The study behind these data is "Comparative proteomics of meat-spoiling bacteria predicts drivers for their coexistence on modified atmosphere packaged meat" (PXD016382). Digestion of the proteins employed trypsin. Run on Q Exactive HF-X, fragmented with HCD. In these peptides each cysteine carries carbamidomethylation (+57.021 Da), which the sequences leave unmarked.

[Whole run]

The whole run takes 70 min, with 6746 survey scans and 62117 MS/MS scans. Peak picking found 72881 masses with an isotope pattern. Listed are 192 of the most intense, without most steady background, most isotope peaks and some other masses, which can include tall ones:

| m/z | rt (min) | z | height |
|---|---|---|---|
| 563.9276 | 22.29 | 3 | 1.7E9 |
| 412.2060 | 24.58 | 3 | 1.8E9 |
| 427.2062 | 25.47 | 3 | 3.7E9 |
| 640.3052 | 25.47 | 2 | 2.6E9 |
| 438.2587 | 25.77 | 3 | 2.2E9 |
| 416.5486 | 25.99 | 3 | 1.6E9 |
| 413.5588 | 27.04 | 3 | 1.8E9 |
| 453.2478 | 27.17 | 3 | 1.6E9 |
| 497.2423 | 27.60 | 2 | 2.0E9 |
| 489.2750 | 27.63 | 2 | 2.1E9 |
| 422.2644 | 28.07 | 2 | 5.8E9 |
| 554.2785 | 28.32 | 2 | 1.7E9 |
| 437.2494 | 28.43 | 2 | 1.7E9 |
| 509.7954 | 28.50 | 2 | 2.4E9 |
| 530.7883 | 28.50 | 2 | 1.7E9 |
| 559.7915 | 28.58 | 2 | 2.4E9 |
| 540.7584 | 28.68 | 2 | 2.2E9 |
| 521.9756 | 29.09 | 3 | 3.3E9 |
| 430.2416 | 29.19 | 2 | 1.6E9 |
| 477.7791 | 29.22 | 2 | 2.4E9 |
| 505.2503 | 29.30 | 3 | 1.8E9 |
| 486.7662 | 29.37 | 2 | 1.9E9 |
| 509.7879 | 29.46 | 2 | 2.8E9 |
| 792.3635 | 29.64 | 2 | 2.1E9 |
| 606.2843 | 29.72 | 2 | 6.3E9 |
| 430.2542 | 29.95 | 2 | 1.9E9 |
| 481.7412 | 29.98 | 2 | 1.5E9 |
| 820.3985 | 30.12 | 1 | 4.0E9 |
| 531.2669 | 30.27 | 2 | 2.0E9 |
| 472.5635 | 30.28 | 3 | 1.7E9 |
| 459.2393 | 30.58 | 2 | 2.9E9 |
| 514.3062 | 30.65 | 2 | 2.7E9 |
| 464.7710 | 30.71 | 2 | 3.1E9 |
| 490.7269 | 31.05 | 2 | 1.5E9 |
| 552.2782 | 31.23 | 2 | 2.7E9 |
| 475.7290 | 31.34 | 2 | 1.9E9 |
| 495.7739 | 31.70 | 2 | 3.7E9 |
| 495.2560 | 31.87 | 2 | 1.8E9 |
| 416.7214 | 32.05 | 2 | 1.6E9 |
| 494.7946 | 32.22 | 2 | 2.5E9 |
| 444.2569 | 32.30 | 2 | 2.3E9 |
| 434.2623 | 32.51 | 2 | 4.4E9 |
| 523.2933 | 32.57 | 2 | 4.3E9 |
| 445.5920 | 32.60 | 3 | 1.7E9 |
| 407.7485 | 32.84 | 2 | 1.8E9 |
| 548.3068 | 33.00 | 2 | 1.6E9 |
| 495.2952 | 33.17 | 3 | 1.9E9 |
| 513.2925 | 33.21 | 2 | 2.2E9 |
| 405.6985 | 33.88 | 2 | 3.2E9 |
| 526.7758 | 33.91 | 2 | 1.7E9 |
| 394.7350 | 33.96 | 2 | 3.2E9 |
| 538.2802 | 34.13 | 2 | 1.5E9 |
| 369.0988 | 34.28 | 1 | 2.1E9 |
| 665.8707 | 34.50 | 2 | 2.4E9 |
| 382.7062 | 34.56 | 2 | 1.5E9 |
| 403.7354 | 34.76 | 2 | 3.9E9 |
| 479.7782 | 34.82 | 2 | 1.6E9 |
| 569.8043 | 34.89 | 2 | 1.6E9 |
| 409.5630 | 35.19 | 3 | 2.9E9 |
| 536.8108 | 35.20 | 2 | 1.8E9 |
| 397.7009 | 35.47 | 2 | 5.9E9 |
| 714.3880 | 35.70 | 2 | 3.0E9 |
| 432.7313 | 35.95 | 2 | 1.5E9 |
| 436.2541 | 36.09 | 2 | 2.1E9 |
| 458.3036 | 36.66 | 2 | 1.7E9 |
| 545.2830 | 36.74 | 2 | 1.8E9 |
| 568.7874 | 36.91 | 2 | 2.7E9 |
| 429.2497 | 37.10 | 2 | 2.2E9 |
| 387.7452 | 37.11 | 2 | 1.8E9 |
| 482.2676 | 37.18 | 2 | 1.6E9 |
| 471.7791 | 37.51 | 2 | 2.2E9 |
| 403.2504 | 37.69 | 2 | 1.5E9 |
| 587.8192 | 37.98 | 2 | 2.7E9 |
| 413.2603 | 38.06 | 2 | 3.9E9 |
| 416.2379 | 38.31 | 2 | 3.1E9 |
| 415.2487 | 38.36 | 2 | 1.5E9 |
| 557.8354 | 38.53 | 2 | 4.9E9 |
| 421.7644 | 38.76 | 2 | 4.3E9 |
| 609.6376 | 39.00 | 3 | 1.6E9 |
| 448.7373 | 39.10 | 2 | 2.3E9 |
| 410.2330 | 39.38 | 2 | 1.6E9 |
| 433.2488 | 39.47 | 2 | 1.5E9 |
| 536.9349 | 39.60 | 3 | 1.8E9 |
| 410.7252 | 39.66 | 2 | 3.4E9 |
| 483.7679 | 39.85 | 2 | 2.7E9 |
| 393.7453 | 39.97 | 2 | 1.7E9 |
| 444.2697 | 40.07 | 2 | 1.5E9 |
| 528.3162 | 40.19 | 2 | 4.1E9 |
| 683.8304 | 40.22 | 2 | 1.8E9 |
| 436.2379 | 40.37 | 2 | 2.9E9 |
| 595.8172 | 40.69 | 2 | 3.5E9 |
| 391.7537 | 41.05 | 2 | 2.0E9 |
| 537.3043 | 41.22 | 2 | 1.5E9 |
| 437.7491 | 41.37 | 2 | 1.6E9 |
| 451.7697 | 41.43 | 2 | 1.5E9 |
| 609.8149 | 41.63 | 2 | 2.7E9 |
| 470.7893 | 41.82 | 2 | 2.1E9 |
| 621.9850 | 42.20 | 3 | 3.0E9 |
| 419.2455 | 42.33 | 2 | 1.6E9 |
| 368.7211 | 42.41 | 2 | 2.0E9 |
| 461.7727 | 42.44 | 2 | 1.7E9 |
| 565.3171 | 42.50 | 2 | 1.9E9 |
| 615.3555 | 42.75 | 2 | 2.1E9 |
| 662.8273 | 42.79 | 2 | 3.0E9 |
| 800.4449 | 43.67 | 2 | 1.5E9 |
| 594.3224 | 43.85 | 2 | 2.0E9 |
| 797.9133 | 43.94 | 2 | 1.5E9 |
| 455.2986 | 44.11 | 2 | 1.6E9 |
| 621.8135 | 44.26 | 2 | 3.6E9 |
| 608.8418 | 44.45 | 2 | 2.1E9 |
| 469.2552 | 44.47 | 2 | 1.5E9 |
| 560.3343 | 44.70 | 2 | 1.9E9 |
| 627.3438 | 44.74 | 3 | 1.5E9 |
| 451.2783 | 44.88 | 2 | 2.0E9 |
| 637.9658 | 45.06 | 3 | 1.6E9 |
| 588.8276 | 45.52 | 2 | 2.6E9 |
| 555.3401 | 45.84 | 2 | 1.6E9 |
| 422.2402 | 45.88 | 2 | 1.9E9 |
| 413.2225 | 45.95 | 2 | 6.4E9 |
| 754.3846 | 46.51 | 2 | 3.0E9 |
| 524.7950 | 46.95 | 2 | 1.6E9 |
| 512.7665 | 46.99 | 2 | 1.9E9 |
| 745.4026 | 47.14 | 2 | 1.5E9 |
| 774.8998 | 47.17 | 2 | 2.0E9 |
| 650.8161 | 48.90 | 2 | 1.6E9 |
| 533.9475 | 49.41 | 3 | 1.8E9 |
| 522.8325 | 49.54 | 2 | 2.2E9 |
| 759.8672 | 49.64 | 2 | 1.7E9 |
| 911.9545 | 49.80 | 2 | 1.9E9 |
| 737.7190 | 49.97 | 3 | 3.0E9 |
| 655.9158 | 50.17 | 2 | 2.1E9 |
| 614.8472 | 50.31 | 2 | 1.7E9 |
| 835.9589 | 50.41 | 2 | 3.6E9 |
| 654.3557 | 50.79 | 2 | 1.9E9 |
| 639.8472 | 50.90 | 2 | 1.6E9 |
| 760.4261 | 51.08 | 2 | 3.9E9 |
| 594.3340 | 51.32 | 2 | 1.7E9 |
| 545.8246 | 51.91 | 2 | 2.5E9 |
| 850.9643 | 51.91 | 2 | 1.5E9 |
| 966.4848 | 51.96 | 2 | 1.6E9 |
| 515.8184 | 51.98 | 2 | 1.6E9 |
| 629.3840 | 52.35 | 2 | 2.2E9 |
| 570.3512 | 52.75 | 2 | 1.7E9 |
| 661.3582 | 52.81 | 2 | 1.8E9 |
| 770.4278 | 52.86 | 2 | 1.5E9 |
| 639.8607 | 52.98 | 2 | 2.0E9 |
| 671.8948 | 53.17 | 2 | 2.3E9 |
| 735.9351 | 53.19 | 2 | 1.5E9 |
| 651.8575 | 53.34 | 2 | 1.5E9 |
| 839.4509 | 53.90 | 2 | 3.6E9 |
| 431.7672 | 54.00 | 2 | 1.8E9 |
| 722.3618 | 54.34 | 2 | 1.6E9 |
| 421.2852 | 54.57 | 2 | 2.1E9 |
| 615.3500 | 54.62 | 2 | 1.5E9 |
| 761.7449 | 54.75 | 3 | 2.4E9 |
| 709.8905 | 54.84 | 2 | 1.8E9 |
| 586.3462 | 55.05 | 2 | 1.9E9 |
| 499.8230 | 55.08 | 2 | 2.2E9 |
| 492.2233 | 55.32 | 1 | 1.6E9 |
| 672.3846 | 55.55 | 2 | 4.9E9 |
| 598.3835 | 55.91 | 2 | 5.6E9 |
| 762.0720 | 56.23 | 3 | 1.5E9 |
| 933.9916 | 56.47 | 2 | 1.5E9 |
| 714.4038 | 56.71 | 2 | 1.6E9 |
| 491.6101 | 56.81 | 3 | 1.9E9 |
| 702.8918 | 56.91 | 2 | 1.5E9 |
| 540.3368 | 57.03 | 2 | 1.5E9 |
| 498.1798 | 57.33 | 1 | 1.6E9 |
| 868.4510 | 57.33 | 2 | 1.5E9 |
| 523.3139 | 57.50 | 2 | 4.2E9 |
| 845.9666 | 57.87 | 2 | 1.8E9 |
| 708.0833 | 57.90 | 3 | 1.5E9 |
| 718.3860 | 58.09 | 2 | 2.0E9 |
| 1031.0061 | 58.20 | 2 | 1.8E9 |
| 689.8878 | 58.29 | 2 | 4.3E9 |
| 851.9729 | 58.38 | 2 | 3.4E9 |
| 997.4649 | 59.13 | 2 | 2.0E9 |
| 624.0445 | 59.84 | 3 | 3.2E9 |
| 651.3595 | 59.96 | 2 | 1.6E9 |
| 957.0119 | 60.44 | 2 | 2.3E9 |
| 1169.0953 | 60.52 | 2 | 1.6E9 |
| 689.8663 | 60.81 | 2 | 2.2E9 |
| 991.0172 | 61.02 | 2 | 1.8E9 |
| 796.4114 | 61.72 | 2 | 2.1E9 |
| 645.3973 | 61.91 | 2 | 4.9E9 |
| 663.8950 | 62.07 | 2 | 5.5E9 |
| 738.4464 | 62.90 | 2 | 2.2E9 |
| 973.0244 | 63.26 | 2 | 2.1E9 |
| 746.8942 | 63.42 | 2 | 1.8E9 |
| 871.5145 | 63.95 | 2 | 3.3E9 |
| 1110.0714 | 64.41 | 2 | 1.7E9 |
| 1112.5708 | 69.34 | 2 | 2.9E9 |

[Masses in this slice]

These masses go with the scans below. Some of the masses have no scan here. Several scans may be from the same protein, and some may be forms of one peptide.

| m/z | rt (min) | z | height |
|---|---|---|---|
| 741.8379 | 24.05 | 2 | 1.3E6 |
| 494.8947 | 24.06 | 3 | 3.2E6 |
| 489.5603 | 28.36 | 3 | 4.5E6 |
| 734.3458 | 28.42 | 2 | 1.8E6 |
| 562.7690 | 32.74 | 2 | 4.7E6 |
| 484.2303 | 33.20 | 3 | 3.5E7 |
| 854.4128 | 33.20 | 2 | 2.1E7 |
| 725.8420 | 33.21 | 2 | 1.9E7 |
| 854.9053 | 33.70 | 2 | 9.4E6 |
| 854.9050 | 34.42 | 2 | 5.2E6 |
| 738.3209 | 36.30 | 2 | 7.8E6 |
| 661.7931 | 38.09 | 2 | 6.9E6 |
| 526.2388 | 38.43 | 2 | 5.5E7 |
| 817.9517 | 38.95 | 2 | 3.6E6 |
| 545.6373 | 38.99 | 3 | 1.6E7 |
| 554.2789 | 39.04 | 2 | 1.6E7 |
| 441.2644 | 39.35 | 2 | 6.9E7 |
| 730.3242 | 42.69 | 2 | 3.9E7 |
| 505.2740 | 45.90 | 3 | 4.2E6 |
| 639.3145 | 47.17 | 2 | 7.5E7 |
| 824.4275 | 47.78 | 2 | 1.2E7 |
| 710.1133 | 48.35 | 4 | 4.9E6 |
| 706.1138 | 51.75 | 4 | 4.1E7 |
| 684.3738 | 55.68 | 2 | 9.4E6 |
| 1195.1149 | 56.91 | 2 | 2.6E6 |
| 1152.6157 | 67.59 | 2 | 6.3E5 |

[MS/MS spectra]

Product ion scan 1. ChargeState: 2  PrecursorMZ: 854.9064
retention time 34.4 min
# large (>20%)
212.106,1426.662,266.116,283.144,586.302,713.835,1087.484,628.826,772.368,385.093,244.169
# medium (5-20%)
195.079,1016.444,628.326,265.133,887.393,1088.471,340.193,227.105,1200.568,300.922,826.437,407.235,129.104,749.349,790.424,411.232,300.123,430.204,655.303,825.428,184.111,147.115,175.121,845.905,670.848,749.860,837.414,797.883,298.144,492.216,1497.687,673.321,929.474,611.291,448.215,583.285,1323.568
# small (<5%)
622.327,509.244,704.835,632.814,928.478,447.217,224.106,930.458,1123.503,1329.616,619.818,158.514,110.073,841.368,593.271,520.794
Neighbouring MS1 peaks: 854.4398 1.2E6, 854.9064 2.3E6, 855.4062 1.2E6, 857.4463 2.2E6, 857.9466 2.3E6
Peak labels: y1+ +R 175.121 | y5+ 586.302 | y7+ +GE 772.368 | y8+ +N[+0.9840] 887.393 | y9+ +E 1016.444 | y10+ +A 1087.484 | y11+ +I 1200.568 | y12+ +E 1329.616 | y13+ +P 1426.662 | y13++ 713.835 | y14+ +A 1497.687 | y14++ 749.349 | y15++ +P 797.883 | b2+ +NP 212.106 | b3+ +A 283.144 | b5+ +PE 509.244 | b6+ +I 622.327 | b11+ 1123.503 | y13-H2O++ 704.835 | b2-NH3+ 195.079 | b3-H2O+ 265.133 | b3-NH3+ 266.116 | b5-NH3+ 492.216 | a2+ 184.111 | precursor-H2O++ 845.905 | int PE 227.105 | int APE 298.144 | int PEI 340.193 | int APEI 411.232 | int PEIAEN[+0.9840] 655.303
Leading candidate: NPAPEIAEN[+0.9840]GEPGQER, confident

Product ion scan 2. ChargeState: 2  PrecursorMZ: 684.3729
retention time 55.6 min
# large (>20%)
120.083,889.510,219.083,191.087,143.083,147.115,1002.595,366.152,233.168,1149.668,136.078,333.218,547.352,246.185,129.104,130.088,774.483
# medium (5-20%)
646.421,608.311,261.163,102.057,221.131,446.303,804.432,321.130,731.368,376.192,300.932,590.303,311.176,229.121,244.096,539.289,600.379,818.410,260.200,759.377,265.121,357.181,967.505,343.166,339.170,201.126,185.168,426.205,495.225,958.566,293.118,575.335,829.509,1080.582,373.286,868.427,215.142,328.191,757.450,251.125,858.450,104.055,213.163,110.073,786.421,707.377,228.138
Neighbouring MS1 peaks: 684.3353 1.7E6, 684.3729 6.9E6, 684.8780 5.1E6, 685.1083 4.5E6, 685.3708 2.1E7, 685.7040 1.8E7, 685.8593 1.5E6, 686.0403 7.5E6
Peak labels: y1+ +K 147.115 | y2+ +V 246.185 | y3+ +S 333.218 | y4+ +I 446.303 | y5+ +T 547.352 | y6+ +V 646.421 | y7+ +Q 774.483 | y8+ +D 889.510 | y9+ +L 1002.595 | y10+ +F 1149.668 | y10++ 575.335 | b2+ +SM 219.083 | b3+ +F 366.152 | y1-H2O+ 129.104 | y1-NH3+ 130.088 | y7-NH3+ 757.450 | a2+ 191.087 | int VT 201.126 | int TI 215.142 | int QV 228.138 | int LD 229.121 | int FL-CO 233.168 | int DQ 244.096 | int FL 261.163 | int DQV 343.166 | int LDQ 357.181 | int FLD 376.192 | M immonium 104.055 | F immonium 120.083
Leading candidate: SMFLDQVTISVK, confident

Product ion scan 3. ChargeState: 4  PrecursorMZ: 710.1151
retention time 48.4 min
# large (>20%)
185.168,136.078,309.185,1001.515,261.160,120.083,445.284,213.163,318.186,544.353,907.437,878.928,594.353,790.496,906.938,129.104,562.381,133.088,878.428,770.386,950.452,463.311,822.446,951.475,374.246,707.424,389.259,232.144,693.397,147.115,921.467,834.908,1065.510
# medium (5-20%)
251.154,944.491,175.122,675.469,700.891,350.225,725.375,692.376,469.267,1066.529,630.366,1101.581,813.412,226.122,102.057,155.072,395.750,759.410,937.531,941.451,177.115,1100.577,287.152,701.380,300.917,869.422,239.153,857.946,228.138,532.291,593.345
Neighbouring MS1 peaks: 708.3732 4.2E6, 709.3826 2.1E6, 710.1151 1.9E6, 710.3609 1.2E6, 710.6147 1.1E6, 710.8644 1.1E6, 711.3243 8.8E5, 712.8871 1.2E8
Peak labels: y1+ +K 147.115 | y2+ +N 261.160 | y3+ +I 374.246 | y4+ +A 445.284 | y5+ +V 544.353 | y6+ +Y 707.424 | y7+ +D 822.446 | y13++ 770.386 | y14++ +E 834.908 | y15++ +S 878.428 | y16++ +G 906.938 | y17++ +S 950.452 | b2+ +VI 213.163 | b4+ +LH 463.311 | b5+ +V 562.381 | b6+ +I 675.469 | b7+ +D 790.496 | b7++ 395.750 | b8+ +M[+15.9949] 937.531 | b8++ 469.267 | b15++ 813.412 | b19++ 1065.510 | y1-H2O+ 129.104 | y15-H2O++ 869.422 | y17-H2O++ 941.451 | b10-H2O++ 532.291 | a2+ 185.168 | int IN 228.138 | int LH 251.154 | int LHV 350.225 | E immonium 102.057 | Y immonium 136.078 | y15++ M+1 878.928 | y16++ M+1 907.437
Leading candidate: VILHVIDM[+15.9949]SGSEGRDPYEDYVAINK at M+1, confident

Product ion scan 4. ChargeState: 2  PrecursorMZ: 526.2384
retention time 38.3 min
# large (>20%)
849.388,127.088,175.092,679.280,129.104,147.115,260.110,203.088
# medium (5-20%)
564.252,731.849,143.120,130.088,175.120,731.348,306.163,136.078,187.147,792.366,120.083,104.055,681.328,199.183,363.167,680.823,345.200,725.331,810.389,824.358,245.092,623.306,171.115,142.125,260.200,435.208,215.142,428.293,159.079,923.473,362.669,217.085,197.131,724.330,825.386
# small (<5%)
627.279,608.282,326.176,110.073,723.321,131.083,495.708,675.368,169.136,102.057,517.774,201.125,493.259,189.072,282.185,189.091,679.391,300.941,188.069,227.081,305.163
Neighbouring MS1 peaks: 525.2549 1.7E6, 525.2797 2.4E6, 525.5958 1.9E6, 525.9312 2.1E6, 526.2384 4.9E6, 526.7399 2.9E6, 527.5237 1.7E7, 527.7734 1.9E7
Peak labels: y1+ +R 175.120 | y2+ +M 306.163 | y3+ +E 435.208 | y4+ +E 564.252 | y5+ +D 679.280 | y6+ +I 792.366 | y7+ +G 849.388 | b2+ +AM 203.088 | b3+ +G 260.110 | a2+ 175.092 | int GI-CO 143.120 | int GI 171.115 | int MG 189.072 | E immonium 102.057 | M immonium 104.055
Leading candidate: AMGIDEEMR, confident

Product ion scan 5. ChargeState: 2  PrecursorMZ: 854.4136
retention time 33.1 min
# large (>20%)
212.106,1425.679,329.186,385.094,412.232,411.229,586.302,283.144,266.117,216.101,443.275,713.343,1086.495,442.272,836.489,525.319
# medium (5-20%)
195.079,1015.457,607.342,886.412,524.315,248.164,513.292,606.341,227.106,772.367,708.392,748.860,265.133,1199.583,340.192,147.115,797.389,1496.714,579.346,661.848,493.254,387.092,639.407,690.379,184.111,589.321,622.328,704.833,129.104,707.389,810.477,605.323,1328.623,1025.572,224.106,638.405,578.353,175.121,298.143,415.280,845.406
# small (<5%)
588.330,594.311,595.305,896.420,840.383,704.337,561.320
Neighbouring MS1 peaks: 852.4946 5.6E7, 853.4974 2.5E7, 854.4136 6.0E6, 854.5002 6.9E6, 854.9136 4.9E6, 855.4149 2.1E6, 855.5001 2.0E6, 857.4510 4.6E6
Against scan 1, this peptide measures about 0.99 Da lighter. The peaks in common include that scan's b2+, b3+, b6+, y1+, y5+ and y7+. Shifted by that mass: that scan's y8+ to 886.412, y9+ to 1015.457, y10+ to 1086.495, y11+ to 1199.583, y12+ to 1328.623.
Peak labels: y1+ +R 175.121 | y5+ 586.302 | y7+ +GE 772.367 | y8+ +N 886.412 | y9+ +E 1015.457 | y10+ +A 1086.495 | y11+ +I 1199.583 | y12+ +E 1328.623 | y13+ +P 1425.679 | y13++ 713.343 | y14+ +A 1496.714 | y14++ 748.860 | y15++ +P 797.389 | b2+ +NP 212.106 | b3+ +A 283.144 | b6+ +PEI 622.328 | y13-H2O++ 704.337 | y13-NH3++ 704.833 | b2-NH3+ 195.079 | b3-H2O+ 265.133 | b3-NH3+ 266.117 | a2+ 184.111 | precursor-H2O++ 845.406 | int PE 227.106 | int APE 298.143 | int PEI 340.192 | int APEI 411.229
Leading candidate: NPAPEIAENGEPGQER, confident

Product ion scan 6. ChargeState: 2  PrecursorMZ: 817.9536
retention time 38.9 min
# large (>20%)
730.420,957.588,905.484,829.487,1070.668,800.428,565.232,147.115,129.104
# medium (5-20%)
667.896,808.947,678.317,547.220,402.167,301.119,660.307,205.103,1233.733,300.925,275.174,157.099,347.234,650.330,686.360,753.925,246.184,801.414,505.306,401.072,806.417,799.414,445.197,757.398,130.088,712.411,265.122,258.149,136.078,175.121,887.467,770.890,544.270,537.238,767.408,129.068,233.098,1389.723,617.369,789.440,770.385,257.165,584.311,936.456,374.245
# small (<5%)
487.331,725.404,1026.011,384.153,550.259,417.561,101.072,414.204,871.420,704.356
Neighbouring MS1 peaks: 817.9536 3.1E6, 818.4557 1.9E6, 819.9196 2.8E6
Peak labels: y1+ +K 147.115 | y2+ +V 246.184 | y3+ +T 347.234 | y5+ +GT 505.306 | y7+ +PQ 730.420 | y8+ +V 829.487 | y9+ +K 957.588 | y10+ +I 1070.668 | y11+ +Y 1233.733 | y11++ 617.369 | y12++ +T 667.896 | y13++ +D 725.404 | y14++ +G 753.925 | y15++ +A 789.440 | b2+ +GA 129.068 | b4+ +GD 301.119 | b5+ +T 402.167 | b6+ +Y 565.232 | b7+ +I 678.317 | b8+ +K 806.417 | b9+ +V 905.484 | b14+ 1389.723 | y1-H2O+ 129.104 | y1-NH3+ 130.088 | y7-H2O+ 712.411 | b5-H2O+ 384.153 | b6-H2O+ 547.220 | b7-H2O+ 660.307 | b9-H2O+ 887.467 | b14-H2O++ 686.360 | a2+ 101.072 | a6+ 537.238 | precursor-H2O++ 808.947 | int TY 265.122 | int PQGTTV 584.311 | Y immonium 136.078
Leading candidate: GAGDTYIKVPQGTTVK, confident

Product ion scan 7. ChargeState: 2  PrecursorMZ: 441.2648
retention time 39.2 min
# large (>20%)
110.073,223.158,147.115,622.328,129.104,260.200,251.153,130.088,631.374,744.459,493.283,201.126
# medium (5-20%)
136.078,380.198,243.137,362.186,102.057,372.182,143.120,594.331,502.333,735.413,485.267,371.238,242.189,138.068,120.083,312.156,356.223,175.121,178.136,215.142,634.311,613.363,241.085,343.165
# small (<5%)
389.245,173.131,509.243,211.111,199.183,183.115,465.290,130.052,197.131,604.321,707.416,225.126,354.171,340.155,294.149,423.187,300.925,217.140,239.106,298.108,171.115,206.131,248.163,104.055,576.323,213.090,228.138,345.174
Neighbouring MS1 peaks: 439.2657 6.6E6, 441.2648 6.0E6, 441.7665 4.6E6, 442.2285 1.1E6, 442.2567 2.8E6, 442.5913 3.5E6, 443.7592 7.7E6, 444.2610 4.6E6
Peak labels: y1+ +K 147.115 | y2+ +L 260.200 | y3+ +E 389.245 | y4+ +L 502.333 | y5+ +E 631.374 | y6+ +I 744.459 | b2+ +HI 251.153 | b3+ +E 380.198 | b4+ +L 493.283 | b5+ +E 622.328 | b6+ +L 735.413 | y1-H2O+ 129.104 | y1-NH3+ 130.088 | y2-H2O+ 242.189 | y3-H2O+ 371.238 | y5-H2O+ 613.363 | b3-H2O+ 362.186 | b5-H2O+ 604.321 | a2+ 223.158 | a4+ 465.290 | a5+ 594.331 | a6+ 707.416 | int IE-CO 215.142 | int IE-H2O 225.126 | int IE 243.137 | int ELE-H2O 354.171 | int IEL 356.223 | int ELE 372.182 | int IELE 485.267 | E immonium 102.057 | H immonium 110.073
Leading candidate: HIELELK, confident

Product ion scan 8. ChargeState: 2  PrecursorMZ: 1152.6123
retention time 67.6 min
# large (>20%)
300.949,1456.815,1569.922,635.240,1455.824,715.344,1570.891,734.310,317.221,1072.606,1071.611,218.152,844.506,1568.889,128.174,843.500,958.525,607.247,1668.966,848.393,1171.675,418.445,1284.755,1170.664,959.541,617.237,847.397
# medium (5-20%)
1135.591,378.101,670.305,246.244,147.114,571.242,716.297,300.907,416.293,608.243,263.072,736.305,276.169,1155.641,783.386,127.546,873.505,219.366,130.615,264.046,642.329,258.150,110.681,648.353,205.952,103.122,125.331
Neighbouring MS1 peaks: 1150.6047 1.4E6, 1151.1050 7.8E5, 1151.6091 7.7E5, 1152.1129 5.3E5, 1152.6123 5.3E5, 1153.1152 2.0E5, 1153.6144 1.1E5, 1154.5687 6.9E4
Peak labels: y1+ +K 147.114 | y2+ +A 218.152 | y3+ +V 317.221 | y4+ +V 416.293 | y8+ 843.500 | y9+ +D 958.525 | y10+ +L 1071.611 | y14+ 1455.824 | y15+ +L 1568.889 | b2+ +DM[+15.9949] 263.072 | b3+ +D 378.101 | b6+ +SGL 635.240 | b7+ +V 734.310 | b8+ +L 847.397 | b6-CH4SO+ 571.242 | b6-H2O+ 617.237 | b7-H2O+ 716.297 | a6+ 607.247 | int SGL 258.150 | y8+ M+1 844.506 | b8+ M+1 848.393 | y10+ M+1 1072.606
Leading candidate: DM[+15.9949]DSGLVLGDLVLDGQELVVAK at M+2, confident

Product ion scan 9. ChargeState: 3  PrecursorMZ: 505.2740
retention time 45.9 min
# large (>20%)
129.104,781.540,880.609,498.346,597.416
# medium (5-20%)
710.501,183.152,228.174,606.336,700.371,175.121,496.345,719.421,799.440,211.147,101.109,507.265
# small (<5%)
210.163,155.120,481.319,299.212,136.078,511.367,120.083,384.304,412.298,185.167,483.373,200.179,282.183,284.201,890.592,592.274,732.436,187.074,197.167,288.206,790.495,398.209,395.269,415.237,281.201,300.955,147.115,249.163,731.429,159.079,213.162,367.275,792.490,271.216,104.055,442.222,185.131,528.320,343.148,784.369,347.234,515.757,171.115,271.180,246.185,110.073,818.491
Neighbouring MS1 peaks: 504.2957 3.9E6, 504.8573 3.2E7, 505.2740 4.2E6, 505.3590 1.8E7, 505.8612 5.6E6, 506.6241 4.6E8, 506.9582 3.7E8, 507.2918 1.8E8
Peak labels: no ion series assigned
Leading candidate: unassigned

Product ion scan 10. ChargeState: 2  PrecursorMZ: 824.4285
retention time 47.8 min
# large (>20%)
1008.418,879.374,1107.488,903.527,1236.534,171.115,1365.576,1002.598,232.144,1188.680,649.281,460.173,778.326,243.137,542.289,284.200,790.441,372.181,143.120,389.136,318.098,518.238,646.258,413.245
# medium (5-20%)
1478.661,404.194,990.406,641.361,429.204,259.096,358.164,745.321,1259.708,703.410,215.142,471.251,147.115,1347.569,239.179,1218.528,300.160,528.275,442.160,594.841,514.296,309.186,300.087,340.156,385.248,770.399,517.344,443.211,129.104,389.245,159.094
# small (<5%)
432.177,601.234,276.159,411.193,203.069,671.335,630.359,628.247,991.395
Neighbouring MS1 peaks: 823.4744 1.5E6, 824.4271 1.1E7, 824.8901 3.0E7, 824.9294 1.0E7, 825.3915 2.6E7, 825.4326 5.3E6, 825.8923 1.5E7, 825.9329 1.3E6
Peak labels: y1+ +K 147.115 | y2+ +E 276.159 | y3+ +L 389.245 | y4+ +K 517.344 | y6+ +GE 703.410 | y7+ +S 790.441 | y8+ +L 903.527 | y9+ +V 1002.598 | y10+ +W 1188.680 | y10++ 594.841 | y11+ +A 1259.708 | y11++ 630.359 | b2+ +DS 203.069 | b3+ +D 318.098 | b4+ +A 389.136 | b5+ +A 460.173 | b6+ +W 646.258 | b7+ +V 745.321 | y1-H2O+ 129.104 | b3-H2O+ 300.087 | b5-H2O+ 442.160 | b6-H2O+ 628.247 | a5+ 432.177 | W immonium 159.094
Leading candidate: DSDAAWVLSGEKLEK, confident
Probably co-isolated: AVIEEVETEMNGDGR (2+), giving b2+ 171.115 | y2+ 232.144 | b3+ 284.200 | y4+ 404.194 | b4+ 413.245 | y5+ 518.238 | b5+ 542.289 | b6+ 641.361 | y6+ 649.281 | b7+ 770.399 | y7+ 778.326 | y8+ 879.374 | y9+ 1008.418 | y10+ 1107.488 | y11+ 1236.534 | y12+ 1365.576 | y13+ 1478.661

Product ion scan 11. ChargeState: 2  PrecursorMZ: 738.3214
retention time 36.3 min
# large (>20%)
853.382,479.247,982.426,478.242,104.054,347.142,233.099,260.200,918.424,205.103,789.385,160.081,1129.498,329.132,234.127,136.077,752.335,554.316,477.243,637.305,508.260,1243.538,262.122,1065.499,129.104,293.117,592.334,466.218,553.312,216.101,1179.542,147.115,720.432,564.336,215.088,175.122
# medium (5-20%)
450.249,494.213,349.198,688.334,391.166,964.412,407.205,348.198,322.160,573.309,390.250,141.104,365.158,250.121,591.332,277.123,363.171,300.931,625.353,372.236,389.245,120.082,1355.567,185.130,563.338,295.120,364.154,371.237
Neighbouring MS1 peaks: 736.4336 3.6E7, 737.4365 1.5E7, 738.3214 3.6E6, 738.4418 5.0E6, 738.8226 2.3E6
Peak labels: y1+ +R 175.122 | y2+ +M[+15.9949] 322.160 | y4+ +SV 508.260 | y5+ +E 637.305 | y6+ +D 752.335 | y7+ +T 853.382 | y8+ +E 982.426 | y9+ +F 1129.498 | y10+ +N 1243.538 | b2+ +MT 233.099 | b3+ +N 347.142 | b4+ +F 494.213 | y5-CH4SO+ 573.309 | y6-CH4SO+ 688.334 | y7-CH4SO+ 789.385 | y8-CH4SO+ 918.424 | y8-H2O+ 964.412 | y9-CH4SO+ 1065.499 | y10-CH4SO+ 1179.542 | b2-H2O+ 215.088 | b3-H2O+ 329.132 | a2+ 205.103 | a4+ 466.218 | int TNF 363.171 | int NFE 391.166 | M immonium 104.054 | F immonium 120.082
Leading candidate: MTNFETDESVM[+15.9949]R, confident

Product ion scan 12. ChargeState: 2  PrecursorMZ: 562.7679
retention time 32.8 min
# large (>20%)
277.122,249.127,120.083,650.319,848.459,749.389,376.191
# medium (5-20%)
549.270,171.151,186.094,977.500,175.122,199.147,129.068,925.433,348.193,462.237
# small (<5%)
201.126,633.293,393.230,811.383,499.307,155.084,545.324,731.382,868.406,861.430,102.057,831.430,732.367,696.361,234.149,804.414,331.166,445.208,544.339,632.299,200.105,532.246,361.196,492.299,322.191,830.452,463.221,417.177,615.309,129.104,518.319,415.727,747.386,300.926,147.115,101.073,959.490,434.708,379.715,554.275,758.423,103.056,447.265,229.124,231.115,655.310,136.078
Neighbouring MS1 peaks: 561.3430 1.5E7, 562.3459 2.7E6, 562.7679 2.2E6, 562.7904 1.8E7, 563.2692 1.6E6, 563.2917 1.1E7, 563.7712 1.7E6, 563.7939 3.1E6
Peak labels: y1+ +R 175.122 | y2+ +F 322.191 | y3+ +A 393.230 | y4+ +V 492.299 | y6+ +GM[+15.9949] 696.361 | y7+ +N[+0.9840] 811.383 | y8+ +G 868.406 | y8++ 434.708 | y9+ +G 925.433 | y9++ 463.221 | b2+ +AG 129.068 | b3+ +A 200.105 | y7-CH4SO+ 747.386 | y8-CH4SO+ 804.414 | y9-CH4SO+ 861.430 | a2+ 101.073 | F immonium 120.083
Leading candidate: AGAGGN[+0.9840]GM[+15.9949]VAFR, probable

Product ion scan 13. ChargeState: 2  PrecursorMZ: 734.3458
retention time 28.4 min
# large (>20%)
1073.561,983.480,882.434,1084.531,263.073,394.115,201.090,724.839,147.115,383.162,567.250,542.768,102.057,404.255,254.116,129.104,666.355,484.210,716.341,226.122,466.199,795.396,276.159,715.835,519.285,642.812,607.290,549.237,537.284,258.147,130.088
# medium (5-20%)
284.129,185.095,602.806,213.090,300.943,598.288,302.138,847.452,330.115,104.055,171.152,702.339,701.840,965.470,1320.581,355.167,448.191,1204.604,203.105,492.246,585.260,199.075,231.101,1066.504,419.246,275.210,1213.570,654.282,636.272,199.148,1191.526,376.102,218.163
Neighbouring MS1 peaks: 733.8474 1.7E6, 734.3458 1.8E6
Peak labels: y1+ +K 147.115 | y2+ +K 275.210 | y9+ 1073.561 | y9++ 537.284 | y10+ +M 1204.604 | y10++ 602.806 | b2+ +M[+15.9949]D 263.073 | b3+ +M 394.115 | y1-H2O+ 129.104 | y1-NH3+ 130.088 | b2-CH4SO+ 199.075 | b3-CH4SO+ 330.115 | b3-H2O+ 376.102 | precursor-CH4SO++ 701.840 | precursor-H2O++ 724.839 | E immonium 102.057 | M immonium 104.055 | precursor-CH4SO++ M+1 702.339
Leading candidate: M[+15.9949]DMPESEENLKK at M+1, likely

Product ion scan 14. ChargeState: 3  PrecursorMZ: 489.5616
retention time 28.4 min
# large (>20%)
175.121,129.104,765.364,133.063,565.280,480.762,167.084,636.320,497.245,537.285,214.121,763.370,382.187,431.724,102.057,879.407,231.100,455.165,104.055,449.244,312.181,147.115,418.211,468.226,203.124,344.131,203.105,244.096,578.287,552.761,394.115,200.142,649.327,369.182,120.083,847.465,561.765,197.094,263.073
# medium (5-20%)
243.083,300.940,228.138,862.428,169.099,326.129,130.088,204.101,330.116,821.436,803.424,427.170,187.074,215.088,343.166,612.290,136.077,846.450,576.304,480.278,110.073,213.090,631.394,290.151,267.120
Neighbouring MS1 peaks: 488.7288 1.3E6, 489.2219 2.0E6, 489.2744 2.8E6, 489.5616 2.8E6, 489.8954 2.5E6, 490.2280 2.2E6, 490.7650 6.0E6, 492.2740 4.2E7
Peak labels: y1+ +K 147.115 | y7+ 847.465 | y9++ +PE 537.285 | b2+ +M[+15.9949]D 263.073 | b3+ +M 394.115 | y1-H2O+ 129.104 | y1-NH3+ 130.088 | b3-CH4SO+ 330.116 | b4-CH4SO+ 427.170 | precursor-CH4SO+++ 468.226 | E immonium 102.057 | M immonium 104.055
Leading candidate: M[+15.9949]DMPESEENLKK, likely; MDM[+15.9949]PESEENLKK, unlikely
These differ only in where the modification sits.

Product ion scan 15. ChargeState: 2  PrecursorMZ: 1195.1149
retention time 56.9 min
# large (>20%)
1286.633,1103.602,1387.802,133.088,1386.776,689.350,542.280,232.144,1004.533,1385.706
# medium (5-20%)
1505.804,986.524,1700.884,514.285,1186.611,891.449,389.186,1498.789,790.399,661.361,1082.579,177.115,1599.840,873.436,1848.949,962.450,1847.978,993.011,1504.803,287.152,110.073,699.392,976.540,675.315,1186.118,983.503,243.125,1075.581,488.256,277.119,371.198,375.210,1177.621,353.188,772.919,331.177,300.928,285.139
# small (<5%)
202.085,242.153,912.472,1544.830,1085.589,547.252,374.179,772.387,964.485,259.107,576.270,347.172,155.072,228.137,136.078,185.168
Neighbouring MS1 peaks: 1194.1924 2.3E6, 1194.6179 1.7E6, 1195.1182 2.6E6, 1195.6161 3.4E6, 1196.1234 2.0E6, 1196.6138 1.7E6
Peak labels: y2+ +GR 232.144 | y3+ +D 347.172 | y5+ +AE 547.252 | y6+ +Q 675.315 | y9+ +GMV 962.450 | y12+ +PNL 1286.633 | y13+ +V 1385.706 | y14+ +L 1498.789 | y15+ +T 1599.840 | y16+ +T 1700.884 | y18++ +HF 993.011 | b3+ +IGA 242.153 | b5+ +YH 542.280 | b6+ +F 689.350 | b7+ +T 790.399 | b8+ +T 891.449 | b9+ +L 1004.533 | b10+ +V 1103.602 | b7-H2O+ 772.387 | b8-H2O+ 873.436 | b9-H2O+ 986.524 | b10-H2O+ 1085.589 | a5+ 514.285 | a9+ 976.540 | precursor-H2O++ 1186.118 | precursor-NH3++ 1186.611 | int NL 228.137 | int HF 285.139 | H immonium 110.073 | Y immonium 136.078
Leading candidate: IGAYHFTTLVPNLGMVQAEDGR, confident

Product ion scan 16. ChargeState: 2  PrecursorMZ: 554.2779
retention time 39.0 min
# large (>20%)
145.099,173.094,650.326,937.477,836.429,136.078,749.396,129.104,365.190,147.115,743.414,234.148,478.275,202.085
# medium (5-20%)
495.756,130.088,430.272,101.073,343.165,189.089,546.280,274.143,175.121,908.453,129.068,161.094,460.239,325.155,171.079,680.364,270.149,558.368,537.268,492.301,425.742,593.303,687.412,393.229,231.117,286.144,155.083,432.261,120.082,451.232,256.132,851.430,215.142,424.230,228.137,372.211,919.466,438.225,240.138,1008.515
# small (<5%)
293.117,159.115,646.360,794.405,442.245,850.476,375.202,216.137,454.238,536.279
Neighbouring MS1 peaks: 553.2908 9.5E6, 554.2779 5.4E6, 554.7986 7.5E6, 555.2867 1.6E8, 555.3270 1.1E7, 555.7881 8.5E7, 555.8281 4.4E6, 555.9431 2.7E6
Compared with scan 12, the neutral mass is about 16.98 Da lighter. Recurring here: scan 12's b2+, y1+, y3+ and y4+. Moved by the same mass: scan 12's y7+ to 794.405, y8+ to 851.430, y9+ to 908.453.
Peak labels: y1+ +R 175.121 | y3+ +AF 393.229 | y4+ +V 492.301 | y6+ +GM 680.364 | y7+ +N 794.405 | y8+ +G 851.430 | y9+ +G 908.453 | b2+ +AG 129.068 | a2+ 101.073 | F immonium 120.082
Leading candidate: AGAGGNGMVAFR, probable

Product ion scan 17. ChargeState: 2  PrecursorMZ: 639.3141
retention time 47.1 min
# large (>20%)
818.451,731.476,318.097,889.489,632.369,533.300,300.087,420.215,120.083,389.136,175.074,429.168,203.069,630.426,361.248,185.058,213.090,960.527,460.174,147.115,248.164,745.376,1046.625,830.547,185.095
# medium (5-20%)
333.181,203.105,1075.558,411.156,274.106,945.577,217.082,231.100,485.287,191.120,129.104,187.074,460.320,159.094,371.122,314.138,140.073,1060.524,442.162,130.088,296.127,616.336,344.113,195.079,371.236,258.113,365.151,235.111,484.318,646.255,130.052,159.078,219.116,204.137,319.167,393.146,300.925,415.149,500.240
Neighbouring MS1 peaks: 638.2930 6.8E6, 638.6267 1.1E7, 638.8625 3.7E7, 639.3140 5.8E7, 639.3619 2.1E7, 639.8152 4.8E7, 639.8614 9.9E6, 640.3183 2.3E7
Compared with scan 10, this peptide measures about 370.23 Da lighter. Recurring here: that scan's b2+, b3+, b4+, b5+, b6+ and y1+. Moved by the same mass: that scan's y6+ to 333.181 (y3+ here), y7+ to 420.215 (y4+ here), y8+ to 533.300 (y5+ here), y9+ to 632.369 (y6+ here), y10+ to 818.451 (y7+ here).
Peak labels: y1+ +K 147.115 | y3+ +GE 333.181 | y4+ +S 420.215 | y5+ +L 533.300 | y6+ +V 632.369 | y7+ +W 818.451 | y8+ +A 889.489 | y9+ +A 960.527 | y10+ +D 1075.558 | b2+ +DS 203.069 | b3+ +D 318.097 | b4+ +A 389.136 | b5+ +A 460.174 | b6+ +W 646.255 | y1-H2O+ 129.104 | y1-NH3+ 130.088 | b2-H2O+ 185.058 | b3-H2O+ 300.087 | b4-H2O+ 371.122 | b5-H2O+ 442.162 | a2+ 175.074 | int DA-CO 159.078 | int DA 187.074 | int DAA 258.113 | int SDA 274.106 | W immonium 159.094
Leading candidate: DSDAAWVLSGEK, confident
Probably co-isolated: AFDSIEMPVNR (2+), giving b2+ 219.116 | y4+ 485.287 | y5+ 616.336 | y6+ 745.376 | y9+ 1060.524

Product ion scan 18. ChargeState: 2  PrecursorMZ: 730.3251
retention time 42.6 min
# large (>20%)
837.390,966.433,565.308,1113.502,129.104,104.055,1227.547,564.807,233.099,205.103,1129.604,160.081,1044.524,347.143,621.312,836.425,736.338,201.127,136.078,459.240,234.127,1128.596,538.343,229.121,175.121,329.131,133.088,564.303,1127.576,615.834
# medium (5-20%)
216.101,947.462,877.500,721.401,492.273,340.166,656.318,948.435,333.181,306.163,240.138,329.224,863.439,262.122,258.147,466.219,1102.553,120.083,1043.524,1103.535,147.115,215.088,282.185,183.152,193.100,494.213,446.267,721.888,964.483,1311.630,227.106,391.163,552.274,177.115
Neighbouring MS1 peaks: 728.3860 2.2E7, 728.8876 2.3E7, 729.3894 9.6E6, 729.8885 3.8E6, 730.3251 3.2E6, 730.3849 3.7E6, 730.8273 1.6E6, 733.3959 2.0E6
Relative to scan 11, the neutral mass is about 15.99 Da lighter. Shared peaks include that scan's b2+, b3+, b4+ and y1+. Moved by the same mass: that scan's y2+ to 306.163, y5+ to 621.312, y6+ to 736.338, y7+ to 837.390, y8+ to 966.433.
Peak labels: y1+ +R 175.121 | y2+ +M 306.163 | y5+ +ESV 621.312 | y6+ +D 736.338 | y7+ +T 837.390 | y8+ +E 966.433 | y9+ +F 1113.502 | y10+ +N 1227.547 | b2+ +MT 233.099 | b3+ +N 347.143 | b4+ +F 494.213 | b2-H2O+ 215.088 | b3-H2O+ 329.131 | a2+ 205.103 | a4+ 466.219 | M immonium 104.055 | F immonium 120.083
Leading candidate: MTNFETDESVMR, confident
Probably co-isolated: AGKPLAPGANPSYQDGAFLGEK (3+), giving y1+ 147.115 | y3+ 333.181 | y4+ 446.267 | b6+ 538.343 | y7+ 721.401 | y8+ 836.425 | b10+ 877.500 | y9+ 964.483 | y12+ 1311.630

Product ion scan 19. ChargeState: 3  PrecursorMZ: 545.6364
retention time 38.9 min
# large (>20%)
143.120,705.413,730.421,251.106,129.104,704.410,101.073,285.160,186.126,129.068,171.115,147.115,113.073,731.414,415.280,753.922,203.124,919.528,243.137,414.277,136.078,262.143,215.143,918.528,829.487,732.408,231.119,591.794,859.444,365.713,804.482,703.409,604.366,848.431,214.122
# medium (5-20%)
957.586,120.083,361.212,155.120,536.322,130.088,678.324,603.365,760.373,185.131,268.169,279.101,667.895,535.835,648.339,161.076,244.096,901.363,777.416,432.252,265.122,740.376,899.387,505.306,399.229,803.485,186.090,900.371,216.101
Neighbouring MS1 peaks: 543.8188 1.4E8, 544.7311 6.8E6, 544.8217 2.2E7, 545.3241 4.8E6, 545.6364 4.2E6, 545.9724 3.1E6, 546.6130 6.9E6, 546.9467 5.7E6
Same neutral mass as scan 6, at another charge and at about the same time. The peaks in common include scan 6's b7+, y1+, y5+, y7+, y8+, y9+, y12++ and y14++.
Peak labels: y1+ +K 147.115 | y5+ 505.306 | y7+ +PQ 730.421 | y7++ 365.713 | y8+ +V 829.487 | y9+ +K 957.586 | y10++ +I 535.835 | y12++ +TY 667.895 | y14++ +GD 753.922 | b2+ +GA 129.068 | b3+ +G 186.090 | b7+ 678.324 | y1-H2O+ 129.104 | y1-NH3+ 130.088 | a2+ 101.073 | int AGD 244.096 | Y immonium 136.078
Leading candidate: GAGDTYIKVPQGTTVK, confident

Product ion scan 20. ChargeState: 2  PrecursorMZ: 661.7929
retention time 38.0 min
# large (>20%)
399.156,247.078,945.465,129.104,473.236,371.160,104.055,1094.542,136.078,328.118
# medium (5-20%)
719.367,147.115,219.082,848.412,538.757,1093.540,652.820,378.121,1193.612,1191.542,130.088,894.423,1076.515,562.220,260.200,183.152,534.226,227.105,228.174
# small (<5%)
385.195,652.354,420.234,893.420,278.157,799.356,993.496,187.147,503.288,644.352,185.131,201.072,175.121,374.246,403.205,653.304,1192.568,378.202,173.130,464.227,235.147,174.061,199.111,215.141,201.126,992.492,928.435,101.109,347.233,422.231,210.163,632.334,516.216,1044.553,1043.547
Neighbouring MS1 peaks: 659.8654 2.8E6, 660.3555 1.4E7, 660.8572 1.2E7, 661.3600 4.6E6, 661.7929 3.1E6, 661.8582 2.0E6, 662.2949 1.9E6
Peak labels: y1+ +K 147.115 | y2+ +L 260.200 | y3+ +N 374.246 | y4+ +E 503.288 | y5+ +E 632.334 | y6+ +S 719.367 | y7+ +E 848.412 | y8+ +P 945.465 | y8++ 473.236 | y9+ +M 1076.515 | y9++ 538.757 | y10+ +D 1191.542 | b2+ +MD 247.078 | b3+ +M 378.121 | y1-H2O+ 129.104 | y1-NH3+ 130.088 | y8-NH3+ 928.435 | y8-H2O++ 464.227 | a2+ 219.082 | int PE-CO 199.111 | int PE 227.105 | K immonium 101.109 | M immonium 104.055
Leading candidate: MDMPESEENLK, confident

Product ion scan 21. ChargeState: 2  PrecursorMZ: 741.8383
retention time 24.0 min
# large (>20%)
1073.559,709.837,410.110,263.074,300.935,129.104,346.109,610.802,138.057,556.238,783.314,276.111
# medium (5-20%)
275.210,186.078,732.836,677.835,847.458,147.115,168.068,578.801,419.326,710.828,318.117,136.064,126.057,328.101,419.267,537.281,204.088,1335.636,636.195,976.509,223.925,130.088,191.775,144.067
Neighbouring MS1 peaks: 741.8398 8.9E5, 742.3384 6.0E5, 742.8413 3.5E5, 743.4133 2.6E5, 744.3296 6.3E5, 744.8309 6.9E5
Peak labels: y1+ +K 147.115 | y2+ +K 275.210 | y7+ 847.458 | y8+ +E 976.509 | y9+ +P 1073.559 | y9++ 537.281 | y10++ +M[+15.9949] 610.802 | y11+ +D 1335.636 | b2+ +M[+15.9949]D 263.074 | b3+ +M[+15.9949] 410.110 | y1-H2O+ 129.104 | y1-NH3+ 130.088 | y10-CH4SO++ 578.801 | b3-CH4SO+ 346.109 | precursor-CH4SO++ 709.837 | precursor-H2O++ 732.836
Leading candidate: M[+15.9949]DM[+15.9949]PESEENLKK, confident

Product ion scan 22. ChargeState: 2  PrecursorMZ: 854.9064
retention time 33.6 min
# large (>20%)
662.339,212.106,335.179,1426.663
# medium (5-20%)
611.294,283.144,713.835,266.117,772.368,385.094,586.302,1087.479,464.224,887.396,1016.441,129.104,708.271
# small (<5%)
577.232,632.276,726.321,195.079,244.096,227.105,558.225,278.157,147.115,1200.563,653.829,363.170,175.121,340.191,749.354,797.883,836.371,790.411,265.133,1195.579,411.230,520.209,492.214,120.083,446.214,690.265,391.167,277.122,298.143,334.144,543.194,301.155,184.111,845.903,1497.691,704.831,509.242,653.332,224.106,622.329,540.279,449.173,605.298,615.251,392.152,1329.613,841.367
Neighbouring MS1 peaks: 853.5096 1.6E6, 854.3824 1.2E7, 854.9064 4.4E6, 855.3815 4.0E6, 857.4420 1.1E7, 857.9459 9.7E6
Same precursor as scan 1. Shared peaks include that scan's y10+, y11+, y12+, y13+, y13++, y14+, y14++ and y15++.
Peak labels: y1+ +R 175.121 | y5+ 586.302 | y7+ +GE 772.368 | y8+ +N[+0.9840] 887.396 | y9+ +E 1016.441 | y10+ +A 1087.479 | y11+ +I 1200.563 | y12+ +E 1329.613 | y13+ +P 1426.663 | y13++ 713.835 | y14+ +A 1497.691 | y14++ 749.354 | y15++ +P 797.883 | b2+ +NP 212.106 | b3+ +A 283.144 | b5+ +PE 509.242 | b6+ +I 622.329 | y13-H2O++ 704.831 | b2-NH3+ 195.079 | b3-H2O+ 265.133 | b3-NH3+ 266.117 | b4-NH3+ 363.170 | b5-NH3+ 492.214 | b6-NH3+ 605.298 | a2+ 184.111 | precursor-H2O++ 845.903 | int PE 227.105 | int APE 298.143 | int PEI 340.191 | int APEI 411.230
Leading candidate: NPAPEIAEN[+0.9840]GEPGQER, confident

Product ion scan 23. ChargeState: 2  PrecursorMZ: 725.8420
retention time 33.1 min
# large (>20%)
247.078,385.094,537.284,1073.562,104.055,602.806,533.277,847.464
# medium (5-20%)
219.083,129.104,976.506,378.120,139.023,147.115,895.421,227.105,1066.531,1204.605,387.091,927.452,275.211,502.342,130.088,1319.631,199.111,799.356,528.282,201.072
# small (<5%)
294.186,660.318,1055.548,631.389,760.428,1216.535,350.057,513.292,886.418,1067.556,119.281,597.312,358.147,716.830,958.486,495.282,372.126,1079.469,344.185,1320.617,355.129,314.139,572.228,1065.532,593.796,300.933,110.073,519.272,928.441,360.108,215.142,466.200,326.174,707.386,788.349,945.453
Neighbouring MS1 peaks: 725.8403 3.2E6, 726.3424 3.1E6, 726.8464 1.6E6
Relative to scan 21, the neutral mass is about 31.99 Da lighter. Shared peaks include that scan's y1+, y2+, y7+, y8+, y9+ and y9++. Moved by the same mass: scan 21's b3+ to 378.120.
Peak labels: y1+ +K 147.115 | y2+ +K 275.211 | y4+ +NL 502.342 | y5+ +E 631.389 | y6+ +E 760.428 | y7+ +S 847.464 | y8+ +E 976.506 | y9+ +P 1073.562 | y9++ 537.284 | y10+ +M 1204.605 | y10++ 602.806 | y11+ +D 1319.631 | y11++ 660.318 | b2+ +MD 247.078 | b3+ +M 378.120 | y1-H2O+ 129.104 | y1-NH3+ 130.088 | y9-H2O+ 1055.548 | y9-H2O++ 528.282 | y10-H2O++ 593.796 | b3-H2O+ 360.108 | a2+ 219.083 | precursor-H2O++ 716.830 | int PE-CO 199.111 | int PE 227.105 | int PES 314.139 | int MPE 358.147 | int PESEE 572.228 | M immonium 104.055
Leading candidate: MDMPESEENLKK, confident

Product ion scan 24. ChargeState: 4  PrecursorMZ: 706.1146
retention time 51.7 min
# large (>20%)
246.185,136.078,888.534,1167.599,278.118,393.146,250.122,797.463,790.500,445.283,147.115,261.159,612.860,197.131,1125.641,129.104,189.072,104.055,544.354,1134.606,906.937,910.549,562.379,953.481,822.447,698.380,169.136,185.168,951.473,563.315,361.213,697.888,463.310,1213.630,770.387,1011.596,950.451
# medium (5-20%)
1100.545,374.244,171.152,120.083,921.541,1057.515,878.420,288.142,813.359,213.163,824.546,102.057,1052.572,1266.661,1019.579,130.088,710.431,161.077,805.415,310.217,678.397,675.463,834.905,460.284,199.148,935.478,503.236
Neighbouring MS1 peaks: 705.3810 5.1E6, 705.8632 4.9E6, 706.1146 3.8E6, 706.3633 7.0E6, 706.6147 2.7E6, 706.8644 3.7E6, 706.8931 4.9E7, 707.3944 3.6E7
Peak labels: y1+ +K 147.115 | y2+ +N 261.159 | y3+ +I 374.244 | y4+ +A 445.283 | y5+ +V 544.354 | y7+ +DY 822.447 | y13++ 770.387 | y14++ +E 834.905 | y15++ +S 878.420 | y16++ +G 906.937 | y17++ +S 950.451 | b2+ +VI 213.163 | b4+ +LH 463.310 | b5+ +V 562.379 | b6+ +I 675.463 | b7+ +D 790.500 | b8+ +M 921.541 | b15++ 805.415 | b17++ +PY 935.478 | b19++ +ED 1057.515 | y1-H2O+ 129.104 | y1-NH3+ 130.088 | b11-H2O+ 1134.606 | a2+ 185.168 | E immonium 102.057 | M immonium 104.055 | Y immonium 136.078
Leading candidate: VILHVIDMSGSEGRDPYEDYVAINK at M+1, confident

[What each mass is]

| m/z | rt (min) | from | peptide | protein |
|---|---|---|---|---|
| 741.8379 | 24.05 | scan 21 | M[+15.9949]DM[+15.9949]PESEENLKK | obgE |
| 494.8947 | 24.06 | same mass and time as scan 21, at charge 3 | M[+15.9949]DM[+15.9949]PESEENLKK | obgE |
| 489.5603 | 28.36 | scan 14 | M[+15.9949]DMPESEENLKK (site uncertain) | obgE |
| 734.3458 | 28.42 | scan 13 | M[+15.9949]DMPESEENLKK at M+1 (uncertain) | obgE, if the peptide is right |
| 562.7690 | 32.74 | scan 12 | AGAGGN[+0.9840]GM[+15.9949]VAFR | obgE |
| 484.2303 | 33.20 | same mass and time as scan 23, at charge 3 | MDMPESEENLKK | obgE |
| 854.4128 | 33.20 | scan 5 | NPAPEIAENGEPGQER | obgE |
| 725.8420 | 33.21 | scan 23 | MDMPESEENLKK | obgE |
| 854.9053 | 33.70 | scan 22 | NPAPEIAEN[+0.9840]GEPGQER | obgE |
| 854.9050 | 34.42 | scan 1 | NPAPEIAEN[+0.9840]GEPGQER | obgE |
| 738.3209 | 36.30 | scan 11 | MTNFETDESVM[+15.9949]R | obgE |
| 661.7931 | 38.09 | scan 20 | MDMPESEENLK | obgE |
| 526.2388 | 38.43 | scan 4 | AMGIDEEMR | obgE |
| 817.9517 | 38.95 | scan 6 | GAGDTYIKVPQGTTVK | obgE |
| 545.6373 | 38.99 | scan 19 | GAGDTYIKVPQGTTVK | obgE |
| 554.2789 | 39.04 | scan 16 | AGAGGNGMVAFR | obgE |
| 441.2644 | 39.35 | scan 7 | HIELELK | obgE |
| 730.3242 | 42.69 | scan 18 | MTNFETDESVMR | obgE |
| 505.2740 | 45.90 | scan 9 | no label | - |
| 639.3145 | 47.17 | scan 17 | DSDAAWVLSGEK | obgE |
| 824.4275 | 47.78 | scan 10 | DSDAAWVLSGEKLEK | obgE |
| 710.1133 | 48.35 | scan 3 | VILHVIDM[+15.9949]SGSEGRDPYEDYVAINK at M+1 | obgE |
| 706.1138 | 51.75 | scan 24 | VILHVIDMSGSEGRDPYEDYVAINK at M+1 | obgE |
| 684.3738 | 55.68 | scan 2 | SMFLDQVTISVK | obgE |
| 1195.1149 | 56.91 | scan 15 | IGAYHFTTLVPNLGMVQAEDGR | obgE |
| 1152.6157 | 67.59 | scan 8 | DM[+15.9949]DSGLVLGDLVLDGQELVVAK at M+2 | obgE |

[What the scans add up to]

- Scans 1, 2, 3, 4, 5, 6, 7, 8, 10, 11, 12, 14, 15, 16, 17, 18, 19, 20, 21, 22, 23 and 24: 14 peptides of GTPase Obg (obgE, A0A2R7ZZN9). These scans cover residues 2-25, 83-120, 136-158, 187-208, 241-265, 286-297, 372-386, 390-401 and 408-416 of its 437 residues. Scan 13 may belong here too.